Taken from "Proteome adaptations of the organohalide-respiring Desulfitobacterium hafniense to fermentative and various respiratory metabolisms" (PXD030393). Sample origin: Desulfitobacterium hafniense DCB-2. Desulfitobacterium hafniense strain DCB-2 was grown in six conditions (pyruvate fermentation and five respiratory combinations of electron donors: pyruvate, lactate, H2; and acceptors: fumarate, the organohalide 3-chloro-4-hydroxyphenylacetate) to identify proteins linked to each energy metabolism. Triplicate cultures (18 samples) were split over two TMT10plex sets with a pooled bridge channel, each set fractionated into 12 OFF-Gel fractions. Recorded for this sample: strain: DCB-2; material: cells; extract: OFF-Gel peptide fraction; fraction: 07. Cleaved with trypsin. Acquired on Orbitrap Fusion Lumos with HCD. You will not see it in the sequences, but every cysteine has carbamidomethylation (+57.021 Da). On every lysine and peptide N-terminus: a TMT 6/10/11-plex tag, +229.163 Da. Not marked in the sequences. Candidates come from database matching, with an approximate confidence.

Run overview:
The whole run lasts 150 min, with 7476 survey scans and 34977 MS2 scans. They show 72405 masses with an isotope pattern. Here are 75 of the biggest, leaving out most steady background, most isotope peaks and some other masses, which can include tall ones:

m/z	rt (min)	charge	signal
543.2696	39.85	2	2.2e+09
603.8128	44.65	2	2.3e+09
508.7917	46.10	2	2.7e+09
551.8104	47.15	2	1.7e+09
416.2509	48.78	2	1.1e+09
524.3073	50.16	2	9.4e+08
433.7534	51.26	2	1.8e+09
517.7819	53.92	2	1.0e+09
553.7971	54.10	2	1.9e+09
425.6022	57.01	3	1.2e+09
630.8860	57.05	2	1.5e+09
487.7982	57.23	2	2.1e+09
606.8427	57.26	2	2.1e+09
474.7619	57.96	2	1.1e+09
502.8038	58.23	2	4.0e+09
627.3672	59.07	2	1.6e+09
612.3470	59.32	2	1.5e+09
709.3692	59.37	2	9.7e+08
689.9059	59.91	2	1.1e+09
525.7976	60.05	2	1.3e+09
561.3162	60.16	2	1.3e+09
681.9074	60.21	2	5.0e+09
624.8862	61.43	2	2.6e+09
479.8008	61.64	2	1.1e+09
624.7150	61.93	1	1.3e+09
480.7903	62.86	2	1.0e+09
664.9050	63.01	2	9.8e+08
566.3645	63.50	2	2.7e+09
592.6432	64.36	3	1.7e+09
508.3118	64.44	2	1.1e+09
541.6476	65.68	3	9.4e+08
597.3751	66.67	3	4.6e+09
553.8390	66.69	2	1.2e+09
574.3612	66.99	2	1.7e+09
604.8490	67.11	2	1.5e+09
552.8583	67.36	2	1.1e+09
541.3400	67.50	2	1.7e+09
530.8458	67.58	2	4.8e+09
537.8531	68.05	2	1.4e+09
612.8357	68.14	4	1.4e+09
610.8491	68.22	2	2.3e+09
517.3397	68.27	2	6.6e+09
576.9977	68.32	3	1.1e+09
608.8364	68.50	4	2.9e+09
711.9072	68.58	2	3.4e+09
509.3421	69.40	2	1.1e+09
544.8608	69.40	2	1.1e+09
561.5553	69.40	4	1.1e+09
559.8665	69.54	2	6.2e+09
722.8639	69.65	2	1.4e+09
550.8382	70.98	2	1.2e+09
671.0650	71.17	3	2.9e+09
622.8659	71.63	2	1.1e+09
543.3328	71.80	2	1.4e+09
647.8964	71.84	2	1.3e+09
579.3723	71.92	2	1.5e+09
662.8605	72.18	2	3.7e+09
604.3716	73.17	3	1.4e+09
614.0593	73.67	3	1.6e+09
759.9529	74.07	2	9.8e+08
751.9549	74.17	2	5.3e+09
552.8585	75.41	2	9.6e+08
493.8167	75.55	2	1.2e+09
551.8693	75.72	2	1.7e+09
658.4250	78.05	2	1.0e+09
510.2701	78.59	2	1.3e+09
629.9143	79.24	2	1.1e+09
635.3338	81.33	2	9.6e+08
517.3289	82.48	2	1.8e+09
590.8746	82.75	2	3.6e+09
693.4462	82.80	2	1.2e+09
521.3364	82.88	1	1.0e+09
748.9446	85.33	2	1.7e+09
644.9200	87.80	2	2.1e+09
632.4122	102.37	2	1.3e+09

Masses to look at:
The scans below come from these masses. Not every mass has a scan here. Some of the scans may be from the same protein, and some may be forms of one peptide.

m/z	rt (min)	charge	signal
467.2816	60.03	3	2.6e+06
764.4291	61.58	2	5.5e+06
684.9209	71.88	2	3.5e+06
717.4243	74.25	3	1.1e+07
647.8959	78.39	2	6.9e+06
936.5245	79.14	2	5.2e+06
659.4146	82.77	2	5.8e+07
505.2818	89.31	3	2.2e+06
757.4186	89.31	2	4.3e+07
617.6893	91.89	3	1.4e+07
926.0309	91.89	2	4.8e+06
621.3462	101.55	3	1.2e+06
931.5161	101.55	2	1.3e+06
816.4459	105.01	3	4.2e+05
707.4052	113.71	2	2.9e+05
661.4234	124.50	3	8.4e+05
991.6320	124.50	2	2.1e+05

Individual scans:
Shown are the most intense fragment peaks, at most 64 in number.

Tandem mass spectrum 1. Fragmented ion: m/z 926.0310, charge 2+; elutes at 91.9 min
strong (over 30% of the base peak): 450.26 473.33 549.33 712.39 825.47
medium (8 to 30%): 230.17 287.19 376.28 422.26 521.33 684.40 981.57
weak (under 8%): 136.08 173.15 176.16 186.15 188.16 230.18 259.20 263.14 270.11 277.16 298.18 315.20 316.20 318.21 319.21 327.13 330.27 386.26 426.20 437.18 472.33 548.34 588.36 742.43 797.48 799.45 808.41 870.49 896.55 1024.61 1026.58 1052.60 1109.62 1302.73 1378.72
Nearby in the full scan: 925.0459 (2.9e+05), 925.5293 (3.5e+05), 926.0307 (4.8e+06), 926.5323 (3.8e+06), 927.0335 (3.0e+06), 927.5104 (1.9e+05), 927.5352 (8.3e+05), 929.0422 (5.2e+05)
Assignment: GYVYLVGAGPGDPK, 99%
From: uroporphyrinogen-III C-methyltransferase (Dhaf_3353, B8G2M1)
Peaks accounted for: y2+ at 473.33, b4+ at 712.39, b5+ at 825.47, b2+ at 450.26, b3+ at 549.33, cleaved tag at 230.17, a2+ at 422.26, b7+ at 981.57, a3+ at 521.33, b1+ at 287.19, a4+ at 684.40, y1+ at 376.28, a5+ at 797.48, b8+ at 1052.60, y6+ at 799.45, y5+ at 742.43, int. GPGD at 327.13, b12+ at 1378.72, b9+ at 1109.62, y9+ at 1026.58, a1+ at 259.20, int. PGD at 270.11, a8+ at 1024.61, y7+ at 870.49, imm Y at 136.08, int. YV at 263.14, y11+ at 1302.73, int. YVY at 426.20, y3+ at 588.36, int. YL at 277.16

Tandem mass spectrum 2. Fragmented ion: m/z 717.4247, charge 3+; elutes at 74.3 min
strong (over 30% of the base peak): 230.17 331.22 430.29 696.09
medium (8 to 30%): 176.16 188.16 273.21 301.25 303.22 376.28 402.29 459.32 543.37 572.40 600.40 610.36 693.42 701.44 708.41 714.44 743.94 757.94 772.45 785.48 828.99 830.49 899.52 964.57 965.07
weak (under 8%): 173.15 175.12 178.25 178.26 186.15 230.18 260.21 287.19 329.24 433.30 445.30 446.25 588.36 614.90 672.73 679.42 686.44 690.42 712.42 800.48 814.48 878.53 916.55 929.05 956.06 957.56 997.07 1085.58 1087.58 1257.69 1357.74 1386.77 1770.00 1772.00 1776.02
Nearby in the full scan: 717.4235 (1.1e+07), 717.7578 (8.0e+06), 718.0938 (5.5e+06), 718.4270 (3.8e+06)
Assignment: TVLGNANKEELM(ox)K, 99%
From: uroporphyrinogen-III C-methyltransferase (Dhaf_3353, B8G2M1)
Peaks accounted for: cleaved tag at 230.17, precursor-CH4SO+++ at 696.09, b2+ at 430.29, b1+ at 331.22, y1+ at 376.28, b10++ at 757.94, y2-CH4SO+ at 459.32, b3+ at 543.37, y4-CH4SO+ at 701.44, a1+ at 303.22, b5+ at 714.44, a2+ at 402.29, a4+ at 572.40, b9++ at 693.42, b6+ at 785.48, b7+ at 899.52, y5-CH4SO+ at 830.49, b4+ at 600.40, b11++ at 814.48, a5+ at 686.44

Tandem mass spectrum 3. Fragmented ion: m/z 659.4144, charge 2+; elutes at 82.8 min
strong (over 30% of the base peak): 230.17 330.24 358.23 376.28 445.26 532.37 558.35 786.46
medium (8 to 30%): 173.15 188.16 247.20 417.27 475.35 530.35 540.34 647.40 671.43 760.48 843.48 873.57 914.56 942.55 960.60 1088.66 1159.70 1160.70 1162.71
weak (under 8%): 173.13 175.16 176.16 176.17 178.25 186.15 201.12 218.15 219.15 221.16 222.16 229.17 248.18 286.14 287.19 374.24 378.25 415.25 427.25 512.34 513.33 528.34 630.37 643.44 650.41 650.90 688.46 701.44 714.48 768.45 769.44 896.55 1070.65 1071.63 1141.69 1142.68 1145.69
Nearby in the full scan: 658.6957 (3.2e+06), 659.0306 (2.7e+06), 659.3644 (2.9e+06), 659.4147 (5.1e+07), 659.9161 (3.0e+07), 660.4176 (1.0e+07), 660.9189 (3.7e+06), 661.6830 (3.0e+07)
Assignment: QSLLDGVK, 99%
From: uroporphyrinogen-III C-methyltransferase (Dhaf_3353, B8G2M1)
Peaks accounted for: cleaved tag at 230.17, y3+ at 532.37, b5+ at 786.46, b2+ at 445.26, b1+ at 358.23, y1+ at 376.28, b3+ at 558.35, a1+ at 330.24, b6+ at 843.48, y4+ at 647.40, y7+ at 960.60, b4+ at 671.43, a3+ at 530.35, y5+ at 760.48, a2+ at 417.27, b7+ at 942.55, a7+ at 914.56, y2+ at 475.35, y6+ at 873.57, b3-H2O+ at 540.34, b2-H2O+ at 427.25, a4+ at 643.44, b5-NH3+ at 769.44, precursor-H2O++ at 650.41, precursor-NH3++ at 650.90, int. SL at 201.12, int. SL-CO at 173.13, b5-H2O+ at 768.45, int. LDG at 286.14, y4-NH3+ at 630.37

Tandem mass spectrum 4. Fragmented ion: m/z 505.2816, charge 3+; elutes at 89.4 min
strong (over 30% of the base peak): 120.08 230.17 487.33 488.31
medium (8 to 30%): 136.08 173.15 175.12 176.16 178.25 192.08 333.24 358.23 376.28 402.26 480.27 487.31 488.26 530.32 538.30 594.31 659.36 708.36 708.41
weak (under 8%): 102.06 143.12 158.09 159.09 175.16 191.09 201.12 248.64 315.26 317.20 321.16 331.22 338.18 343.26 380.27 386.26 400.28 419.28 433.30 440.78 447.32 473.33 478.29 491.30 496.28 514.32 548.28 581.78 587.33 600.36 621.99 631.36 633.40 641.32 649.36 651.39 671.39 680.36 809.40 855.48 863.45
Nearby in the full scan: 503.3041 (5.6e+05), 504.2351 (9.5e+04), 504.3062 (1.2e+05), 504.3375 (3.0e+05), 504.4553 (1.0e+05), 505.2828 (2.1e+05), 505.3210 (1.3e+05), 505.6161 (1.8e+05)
Assignment: TAQEFGLSIYR, 99%
From: uroporphyrinogen-III C-methyltransferase (Dhaf_3353, B8G2M1)
Peaks accounted for: cleaved tag at 230.17, imm F at 120.08, b4+ at 659.36, imm Y at 136.08, y6+ at 708.41, y4+ at 538.30, b3+ at 530.32, y1+ at 175.12, b2+ at 402.26, b1+ at 331.22, y9-NH3++ at 548.28, a4+ at 631.36, y2-NH3+ at 321.16, y5+ at 651.39, b6+ at 863.45, imm E at 102.06, y1-NH3+ at 158.09, y2+ at 338.18, y7+ at 855.48

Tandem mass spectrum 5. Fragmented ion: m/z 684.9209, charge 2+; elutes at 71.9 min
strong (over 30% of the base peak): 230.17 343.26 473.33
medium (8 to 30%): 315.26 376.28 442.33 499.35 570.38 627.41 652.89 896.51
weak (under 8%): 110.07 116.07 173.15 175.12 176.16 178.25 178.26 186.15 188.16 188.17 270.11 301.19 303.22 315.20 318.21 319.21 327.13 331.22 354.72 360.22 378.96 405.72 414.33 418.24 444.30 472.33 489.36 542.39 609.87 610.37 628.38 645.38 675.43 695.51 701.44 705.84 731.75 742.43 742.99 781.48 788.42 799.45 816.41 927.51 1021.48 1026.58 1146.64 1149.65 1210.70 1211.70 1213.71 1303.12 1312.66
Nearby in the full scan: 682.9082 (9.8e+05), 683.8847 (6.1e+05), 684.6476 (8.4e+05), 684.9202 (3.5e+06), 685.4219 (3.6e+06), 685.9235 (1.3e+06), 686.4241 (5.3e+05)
Against scan 1, the neutral mass is about 482.22 Da lighter. The peaks in common include scan 1's y1+, y2+, y5+, y6+ and y9+. Shifted by that mass: that scan's b5+ to 343.26 (b1+ here), b7+ to 499.35 (b3+ here), b8+ to 570.38 (b4+ here), b9+ to 627.41 (b5+ here), b12+ to 896.51 (b8+ here).
Assignment: LVGAGPGDPK, 99%
From: uroporphyrinogen-III C-methyltransferase (Dhaf_3353, B8G2M1)
Peaks accounted for: y2+ at 473.33, cleaved tag at 230.17, b1+ at 343.26, b8+ at 896.51, a1+ at 315.26, b2+ at 442.33, y1+ at 376.28, b3+ at 499.35, b4+ at 570.38, b5+ at 627.41, a4+ at 542.39, y8+ at 927.51, int. PGD at 270.11, a2+ at 414.33, y5+ at 742.43, y6+ at 799.45, y9+ at 1026.58, int. GPGD at 327.13, b7+ at 781.48, y4+ at 645.38

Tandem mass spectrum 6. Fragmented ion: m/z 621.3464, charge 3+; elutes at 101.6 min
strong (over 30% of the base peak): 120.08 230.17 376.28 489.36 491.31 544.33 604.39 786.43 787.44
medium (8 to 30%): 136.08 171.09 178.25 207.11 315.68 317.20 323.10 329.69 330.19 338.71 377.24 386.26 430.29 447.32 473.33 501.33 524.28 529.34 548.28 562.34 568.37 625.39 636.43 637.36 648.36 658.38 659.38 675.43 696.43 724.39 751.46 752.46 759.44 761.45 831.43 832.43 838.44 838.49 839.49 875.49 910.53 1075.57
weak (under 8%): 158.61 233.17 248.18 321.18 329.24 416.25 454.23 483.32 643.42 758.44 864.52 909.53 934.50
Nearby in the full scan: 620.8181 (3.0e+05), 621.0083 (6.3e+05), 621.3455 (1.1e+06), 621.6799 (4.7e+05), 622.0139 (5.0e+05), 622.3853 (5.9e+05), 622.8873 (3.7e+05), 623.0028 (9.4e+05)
Assignment: FM(ox)LSNSATEFIK, 99%
From: Site-specific DNA-methyltransferase (adenine-specific) (Dhaf_0179, B8FZG4)
Peaks accounted for: imm F at 120.08, y1+ at 376.28, cleaved tag at 230.17, y2+ at 489.36, y3+ at 636.43, b2+ at 524.28, b3+ at 637.36, b1+ at 377.24, b5+ at 838.44, b4+ at 724.39

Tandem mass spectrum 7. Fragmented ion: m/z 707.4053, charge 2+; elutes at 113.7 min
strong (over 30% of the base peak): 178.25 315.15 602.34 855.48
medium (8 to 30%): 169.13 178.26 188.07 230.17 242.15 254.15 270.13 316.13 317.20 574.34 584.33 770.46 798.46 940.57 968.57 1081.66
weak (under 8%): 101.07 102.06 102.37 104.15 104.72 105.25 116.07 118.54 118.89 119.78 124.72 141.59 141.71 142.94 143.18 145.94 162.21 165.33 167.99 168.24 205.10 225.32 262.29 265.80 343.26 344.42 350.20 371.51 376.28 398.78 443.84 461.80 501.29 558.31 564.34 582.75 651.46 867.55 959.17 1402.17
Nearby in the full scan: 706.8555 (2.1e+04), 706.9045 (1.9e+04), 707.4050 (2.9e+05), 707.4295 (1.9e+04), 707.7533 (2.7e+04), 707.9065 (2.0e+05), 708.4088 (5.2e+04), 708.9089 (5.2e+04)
Assignment: SPSTPVGIIQW, 99%
From: uroporphyrinogen-III C-methyltransferase (Dhaf_3353, B8G2M1)
Peaks accounted for: b7+ at 855.48, b4+ at 602.34, y2-H2O+ at 315.15, b8+ at 968.57, cleaved tag at 230.17, b1+ at 317.20, a8+ at 940.57, y2-NH3+ at 316.13, b4-H2O+ at 584.33, int. PVG at 254.15, int. IQ at 242.15, b6+ at 798.46, a6+ at 770.46, a4+ at 574.34, b9+ at 1081.66, b3+ at 501.29, y1+ at 205.10, imm Q at 101.07

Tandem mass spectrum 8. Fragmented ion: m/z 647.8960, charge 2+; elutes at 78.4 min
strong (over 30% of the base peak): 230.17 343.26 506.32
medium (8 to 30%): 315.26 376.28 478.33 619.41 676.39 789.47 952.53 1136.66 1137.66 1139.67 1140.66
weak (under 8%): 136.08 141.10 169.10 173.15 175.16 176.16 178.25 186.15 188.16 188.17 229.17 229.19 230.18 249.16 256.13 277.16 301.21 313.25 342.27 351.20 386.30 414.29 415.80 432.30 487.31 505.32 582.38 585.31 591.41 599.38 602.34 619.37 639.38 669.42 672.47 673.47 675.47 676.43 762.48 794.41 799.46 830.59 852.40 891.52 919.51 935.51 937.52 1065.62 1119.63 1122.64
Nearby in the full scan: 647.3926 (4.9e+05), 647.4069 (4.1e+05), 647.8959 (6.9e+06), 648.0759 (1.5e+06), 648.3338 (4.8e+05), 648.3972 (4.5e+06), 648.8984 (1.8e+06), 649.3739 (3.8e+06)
Assignment: LYIGNEK, 99%
From: Flagellar hook-associated protein 1 (flgK, B8FTW0)
Peaks accounted for: cleaved tag at 230.17, b1+ at 343.26, b2+ at 506.32, y4+ at 676.39, a1+ at 315.26, y6+ at 952.53, y1+ at 376.28, y5+ at 789.47, b3+ at 619.41, a2+ at 478.33, imm Y at 136.08, y2+ at 505.32, y3+ at 619.37, b4+ at 676.43, b6+ at 919.51, a3+ at 591.41, int. YI-CO at 249.16, a6+ at 891.52, y2-H2O+ at 487.31, precursor-NH3++ at 639.38, y6-NH3+ at 935.51, int. YI at 277.16, y3-NH3+ at 602.34

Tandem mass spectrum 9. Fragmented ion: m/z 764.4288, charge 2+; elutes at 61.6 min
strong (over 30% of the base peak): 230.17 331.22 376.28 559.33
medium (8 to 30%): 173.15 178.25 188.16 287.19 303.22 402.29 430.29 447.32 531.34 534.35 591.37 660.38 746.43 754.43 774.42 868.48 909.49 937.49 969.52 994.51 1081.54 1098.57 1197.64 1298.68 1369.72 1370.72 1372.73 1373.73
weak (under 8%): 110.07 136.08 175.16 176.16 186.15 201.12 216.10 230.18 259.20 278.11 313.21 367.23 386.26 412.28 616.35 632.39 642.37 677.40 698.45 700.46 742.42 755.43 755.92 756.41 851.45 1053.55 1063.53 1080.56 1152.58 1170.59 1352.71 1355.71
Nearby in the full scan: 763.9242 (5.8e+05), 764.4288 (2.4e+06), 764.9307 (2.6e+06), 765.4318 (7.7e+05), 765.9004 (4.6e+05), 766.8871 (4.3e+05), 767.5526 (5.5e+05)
Assignment: TVETNYGSAK, 99%
From: Pyridinium-3,5-bisthiocarboxylic acid mononucleotide nickel insertion protein (larC, B8G2K7)
Peaks accounted for: cleaved tag at 230.17, b1+ at 331.22, b3+ at 559.33, y1+ at 376.28, y4+ at 591.37, b5+ at 774.42, a1+ at 303.22, b2+ at 430.29, y5+ at 754.43, b4+ at 660.38, y7+ at 969.52, y2+ at 447.32, y6+ at 868.48, a2+ at 402.29, y8+ at 1098.57, y3+ at 534.35, b8+ at 1081.54, a3+ at 531.34, b7+ at 994.51, a6+ at 909.49, b6+ at 937.49, a5+ at 746.43, y9+ at 1197.64, a4+ at 632.39, precursor-H2O++ at 755.43, a8+ at 1053.55, b4-H2O+ at 642.37, b8-H2O+ at 1063.53, b2-H2O+ at 412.28, b9+ at 1152.58, b5-H2O+ at 756.41, imm Y at 136.08, y8-H2O+ at 1080.56, int. NY at 278.11, int. TN at 216.10, precursor-NH3++ at 755.92, y6-NH3+ at 851.45

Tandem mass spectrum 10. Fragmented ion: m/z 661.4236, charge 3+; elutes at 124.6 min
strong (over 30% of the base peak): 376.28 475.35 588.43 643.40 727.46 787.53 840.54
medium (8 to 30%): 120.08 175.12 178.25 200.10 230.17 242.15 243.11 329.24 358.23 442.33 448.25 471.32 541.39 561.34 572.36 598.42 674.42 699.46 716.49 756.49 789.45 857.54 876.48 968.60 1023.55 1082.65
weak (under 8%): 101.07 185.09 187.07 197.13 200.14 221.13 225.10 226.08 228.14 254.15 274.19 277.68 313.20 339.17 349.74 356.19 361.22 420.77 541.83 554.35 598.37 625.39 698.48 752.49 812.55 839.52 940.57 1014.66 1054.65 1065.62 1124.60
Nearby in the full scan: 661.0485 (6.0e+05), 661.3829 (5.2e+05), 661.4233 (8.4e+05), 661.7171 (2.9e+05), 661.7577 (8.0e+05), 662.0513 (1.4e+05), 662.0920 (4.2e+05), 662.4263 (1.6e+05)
Assignment: VLVGELQNIAQLVK, 99%
From: uroporphyrinogen-III C-methyltransferase (Dhaf_3353, B8G2M1)
Peaks accounted for: b5+ at 727.46, y2+ at 475.35, y1+ at 376.28, b6+ at 840.54, y5+ at 787.53, y3+ at 588.43, b3+ at 541.39, b8+ at 1082.65, b7+ at 968.60, b2+ at 442.33, y4+ at 716.49, cleaved tag at 230.17, y4-NH3+ at 699.46, b4+ at 598.42, b1+ at 329.24, int. QN at 243.11, int. LQ at 242.15, int. AQ at 200.10, imm Q at 101.07, int. NI-CO at 200.14, a6+ at 812.55, y7+ at 1014.66, int. GE at 187.07, int. LQN at 356.19, int. NI at 228.14, y4-H2O+ at 698.48, a8+ at 1054.65, b8-NH3+ at 1065.62

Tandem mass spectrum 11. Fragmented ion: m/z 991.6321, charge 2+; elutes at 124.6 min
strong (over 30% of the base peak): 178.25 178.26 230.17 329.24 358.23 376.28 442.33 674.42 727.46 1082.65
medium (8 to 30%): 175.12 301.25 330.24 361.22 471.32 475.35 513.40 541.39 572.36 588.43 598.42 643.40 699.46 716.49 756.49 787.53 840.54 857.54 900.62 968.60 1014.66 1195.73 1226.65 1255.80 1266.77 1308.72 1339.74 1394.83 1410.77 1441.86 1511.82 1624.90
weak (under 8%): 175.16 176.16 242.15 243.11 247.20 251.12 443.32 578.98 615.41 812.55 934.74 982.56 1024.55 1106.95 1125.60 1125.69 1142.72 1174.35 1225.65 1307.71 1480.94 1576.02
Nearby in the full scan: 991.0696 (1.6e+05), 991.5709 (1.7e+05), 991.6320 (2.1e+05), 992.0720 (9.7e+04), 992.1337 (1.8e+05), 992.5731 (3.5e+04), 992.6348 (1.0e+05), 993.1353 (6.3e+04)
The same neutral mass as scan 10, in a different charge state and at about the same time. Shared peaks include scan 10's b7+, b8+, y1+, y2+, y3+, y4+, y5+ and y7+.
Assignment: VLVGELQNIAQLVK, 99%
From: uroporphyrinogen-III C-methyltransferase (Dhaf_3353, B8G2M1)
Peaks accounted for: cleaved tag at 230.17, b1+ at 329.24, b2+ at 442.33, b5+ at 727.46, b8+ at 1082.65, y1+ at 376.28, b3+ at 541.39, b7+ at 968.60, a1+ at 301.25, b6+ at 840.54, y5+ at 787.53, b9+ at 1195.73, b10+ at 1266.77, y2+ at 475.35, y11+ at 1441.86, y4-NH3+ at 699.46, b4+ at 598.42, y3+ at 588.43, y4+ at 716.49, y7+ at 1014.66, b11+ at 1394.83, y6+ at 900.62, a3+ at 513.40, y9+ at 1255.80, y8+ at 1142.72, a6+ at 812.55, y8-NH3+ at 1125.69, int. LQ at 242.15, int. QN at 243.11

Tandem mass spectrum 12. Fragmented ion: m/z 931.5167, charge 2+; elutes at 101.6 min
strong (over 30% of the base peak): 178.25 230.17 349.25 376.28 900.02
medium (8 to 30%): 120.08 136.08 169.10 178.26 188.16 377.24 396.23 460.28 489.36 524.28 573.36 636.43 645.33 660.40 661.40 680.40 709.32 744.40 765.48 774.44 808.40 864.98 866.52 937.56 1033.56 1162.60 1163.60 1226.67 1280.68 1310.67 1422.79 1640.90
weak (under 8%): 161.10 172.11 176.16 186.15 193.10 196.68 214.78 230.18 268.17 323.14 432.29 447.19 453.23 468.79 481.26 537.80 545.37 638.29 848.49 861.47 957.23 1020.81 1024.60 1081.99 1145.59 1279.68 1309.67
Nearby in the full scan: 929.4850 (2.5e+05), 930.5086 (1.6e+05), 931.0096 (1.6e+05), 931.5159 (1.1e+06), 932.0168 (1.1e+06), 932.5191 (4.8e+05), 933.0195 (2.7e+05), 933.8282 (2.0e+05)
Same neutral mass as scan 6, at another charge and at about the same time. Shared peaks include scan 6's b1+, b2+, y1+, y2+ and y3+.
Assignment: FM(ox)LSNSATEFIK, 99%
From: Site-specific DNA-methyltransferase (adenine-specific) (Dhaf_0179, B8FZG4)
Peaks accounted for: cleaved tag at 230.17, a1+ at 349.25, y1+ at 376.28, b1+ at 377.24, y6-H2O++ at 460.28, b9-CH4SO+ isotope at 1163.60, b3-CH4SO+ at 573.36, b5-CH4SO+ at 774.44, y2+ at 489.36, y3+ at 636.43, b9-CH4SO+ at 1162.60, b2+ at 524.28, y4+ at 765.48, y5+ at 866.52, imm F at 120.08, y6+ at 937.56, b4-CH4SO+ at 660.40, b8-CH4SO+ at 1033.56, y7+ at 1024.60, b6-CH4SO+ at 861.47, b10-CH4SO+ at 1309.67

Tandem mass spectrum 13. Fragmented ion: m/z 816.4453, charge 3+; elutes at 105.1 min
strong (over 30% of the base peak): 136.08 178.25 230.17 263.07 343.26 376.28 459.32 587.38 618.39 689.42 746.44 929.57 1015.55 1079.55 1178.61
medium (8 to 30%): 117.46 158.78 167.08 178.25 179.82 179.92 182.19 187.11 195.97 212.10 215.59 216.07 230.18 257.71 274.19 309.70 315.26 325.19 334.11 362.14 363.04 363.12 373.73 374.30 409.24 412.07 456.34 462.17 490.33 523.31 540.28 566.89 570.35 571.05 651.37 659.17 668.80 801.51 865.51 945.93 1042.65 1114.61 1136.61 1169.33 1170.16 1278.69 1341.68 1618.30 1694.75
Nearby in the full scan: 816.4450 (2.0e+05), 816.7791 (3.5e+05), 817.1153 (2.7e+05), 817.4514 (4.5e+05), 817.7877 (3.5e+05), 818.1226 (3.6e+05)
Assignment: LFQAGAM(ox)DVYIQTIQM(ox)K, 99%
From: Pyridinium-3,5-bisthiocarboxylic acid mononucleotide nickel insertion protein (larC, B8G2K7)
Peaks accounted for: cleaved tag at 230.17, b8+ at 1079.55, b4+ at 689.42, y1+ at 376.28, b3+ at 618.39, b5+ at 746.44, y3-CH4SO+ at 587.38, imm Y at 136.08, b9+ at 1178.61, b8-CH4SO+ at 1015.55, y2-CH4SO+ at 459.32, y6-CH4SO+ at 929.57, b1+ at 343.26, y5-CH4SO+ at 801.51, y3+ at 651.37, b10+ at 1341.68, int. AM(ox)D at 334.11, y2+ at 523.31, a1+ at 315.26, y7-CH4SO+ at 1042.65, b9-CH4SO+ at 1114.61, b2+ at 490.33, y5+ at 865.51, int. M(ox)DV at 362.14

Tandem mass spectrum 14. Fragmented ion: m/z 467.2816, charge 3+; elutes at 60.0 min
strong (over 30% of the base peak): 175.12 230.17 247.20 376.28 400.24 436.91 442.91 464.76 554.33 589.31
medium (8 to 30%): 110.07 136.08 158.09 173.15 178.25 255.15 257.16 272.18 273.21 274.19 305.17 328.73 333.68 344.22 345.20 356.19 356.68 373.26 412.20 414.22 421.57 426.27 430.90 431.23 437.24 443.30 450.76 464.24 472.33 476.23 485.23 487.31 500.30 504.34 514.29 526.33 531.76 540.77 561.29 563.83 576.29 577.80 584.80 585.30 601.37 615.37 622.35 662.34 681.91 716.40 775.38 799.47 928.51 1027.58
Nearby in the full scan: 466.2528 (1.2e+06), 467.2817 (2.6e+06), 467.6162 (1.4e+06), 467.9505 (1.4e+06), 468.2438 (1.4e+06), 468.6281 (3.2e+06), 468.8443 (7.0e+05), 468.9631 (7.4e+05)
Assignment: RGQIDEVVVR, 99%
From: Site-specific DNA-methyltransferase (adenine-specific) (Dhaf_0179, B8FZG4)
Peaks accounted for: cleaved tag at 230.17, y1+ at 175.12, b6++ at 464.76, b5++ at 400.24, b3-NH3+ at 554.33, y5+ at 601.37, y6+ at 716.40, b7++ at 514.29, y3+ at 373.26, y4+ at 472.33, b6+ at 928.51, y2-NH3+ at 257.16, y1-NH3+ at 158.09, b2+ at 443.30, b5+ at 799.47, y2+ at 274.19, b2-NH3+ at 426.27, b7+ at 1027.58, b8++ at 563.83

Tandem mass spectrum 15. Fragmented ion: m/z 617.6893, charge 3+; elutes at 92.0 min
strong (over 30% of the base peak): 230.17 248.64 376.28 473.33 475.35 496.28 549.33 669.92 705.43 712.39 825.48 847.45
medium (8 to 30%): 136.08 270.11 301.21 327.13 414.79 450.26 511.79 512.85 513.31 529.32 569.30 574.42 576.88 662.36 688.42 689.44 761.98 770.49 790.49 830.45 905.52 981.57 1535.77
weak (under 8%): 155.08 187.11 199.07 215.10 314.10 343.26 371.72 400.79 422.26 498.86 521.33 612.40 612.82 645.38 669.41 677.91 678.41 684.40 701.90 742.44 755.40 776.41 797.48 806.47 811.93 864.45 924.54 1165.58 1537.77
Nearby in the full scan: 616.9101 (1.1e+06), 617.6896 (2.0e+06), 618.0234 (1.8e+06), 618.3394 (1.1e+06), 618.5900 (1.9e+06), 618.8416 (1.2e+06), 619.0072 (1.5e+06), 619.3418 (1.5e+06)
Same neutral mass as scan 1, at another charge and at about the same time. The peaks in common include scan 1's b2+, b3+, b4+, b5+, b7+, y1+, y2+ and y5+.
Assignment: GYVYLVGAGPGDPK, 99%
From: uroporphyrinogen-III C-methyltransferase (Dhaf_3353, B8G2M1)
Peaks accounted for: y2+ at 473.33, cleaved tag at 230.17, y1+ at 376.28, b4+ at 712.39, b5+ at 825.48, b3+ at 549.33, b2+ at 450.26, int. PGD at 270.11, imm Y at 136.08, b7+ at 981.57, int. GPGD at 327.13, b6+ at 924.54, y4+ at 645.38, a4+ at 684.40, y5+ at 742.44, y5++ at 371.72, a5+ at 797.48, a3+ at 521.33, a2+ at 422.26

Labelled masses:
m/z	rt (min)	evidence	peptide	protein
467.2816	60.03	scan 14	RGQIDEVVVR	Site-specific DNA-methyltransferase (adenine-specific) (B8FZG4)
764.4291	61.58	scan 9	TVETNYGSAK	larC
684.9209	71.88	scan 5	LVGAGPGDPK	uroporphyrinogen-III C-methyltransferase (B8G2M1)
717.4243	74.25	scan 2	TVLGNANKEELM(ox)K	uroporphyrinogen-III C-methyltransferase (B8G2M1)
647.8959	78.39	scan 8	LYIGNEK	flgK
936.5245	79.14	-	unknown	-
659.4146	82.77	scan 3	QSLLDGVK	uroporphyrinogen-III C-methyltransferase (B8G2M1)
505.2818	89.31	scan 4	TAQEFGLSIYR	uroporphyrinogen-III C-methyltransferase (B8G2M1)
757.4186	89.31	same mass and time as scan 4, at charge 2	TAQEFGLSIYR	uroporphyrinogen-III C-methyltransferase (B8G2M1)
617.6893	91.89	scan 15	GYVYLVGAGPGDPK	uroporphyrinogen-III C-methyltransferase (B8G2M1)
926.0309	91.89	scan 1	GYVYLVGAGPGDPK	uroporphyrinogen-III C-methyltransferase (B8G2M1)
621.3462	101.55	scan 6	FM(ox)LSNSATEFIK	Site-specific DNA-methyltransferase (adenine-specific) (B8FZG4)
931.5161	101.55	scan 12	FM(ox)LSNSATEFIK	Site-specific DNA-methyltransferase (adenine-specific) (B8FZG4)
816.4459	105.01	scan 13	LFQAGAM(ox)DVYIQTIQM(ox)K	larC
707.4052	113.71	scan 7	SPSTPVGIIQW	uroporphyrinogen-III C-methyltransferase (B8G2M1)
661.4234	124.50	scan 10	VLVGELQNIAQLVK	uroporphyrinogen-III C-methyltransferase (B8G2M1)
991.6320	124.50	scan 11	VLVGELQNIAQLVK	uroporphyrinogen-III C-methyltransferase (B8G2M1)

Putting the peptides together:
- Scans 1, 2, 3, 4, 5, 7, 10, 11 and 15: 7 peptides of uroporphyrinogen-III C-methyltransferase (Dhaf_3353, B8G2M1). These scans cover residues 4-17, 191-201, 209-222, 415-427, 456-463 and 474-484 of its 504 residues.
- Scans 6, 12 and 14: 2 peptides of Site-specific DNA-methyltransferase (adenine-specific) (Dhaf_0179, B8FZG4). These scans cover residues 231-242 and 266-275 of its 278 residues.
- Scans 9 and 13: 2 peptides of Pyridinium-3,5-bisthiocarboxylic acid mononucleotide nickel insertion protein (larC, B8G2K7). These scans cover residues 274-290 and 339-348 of its 402 residues.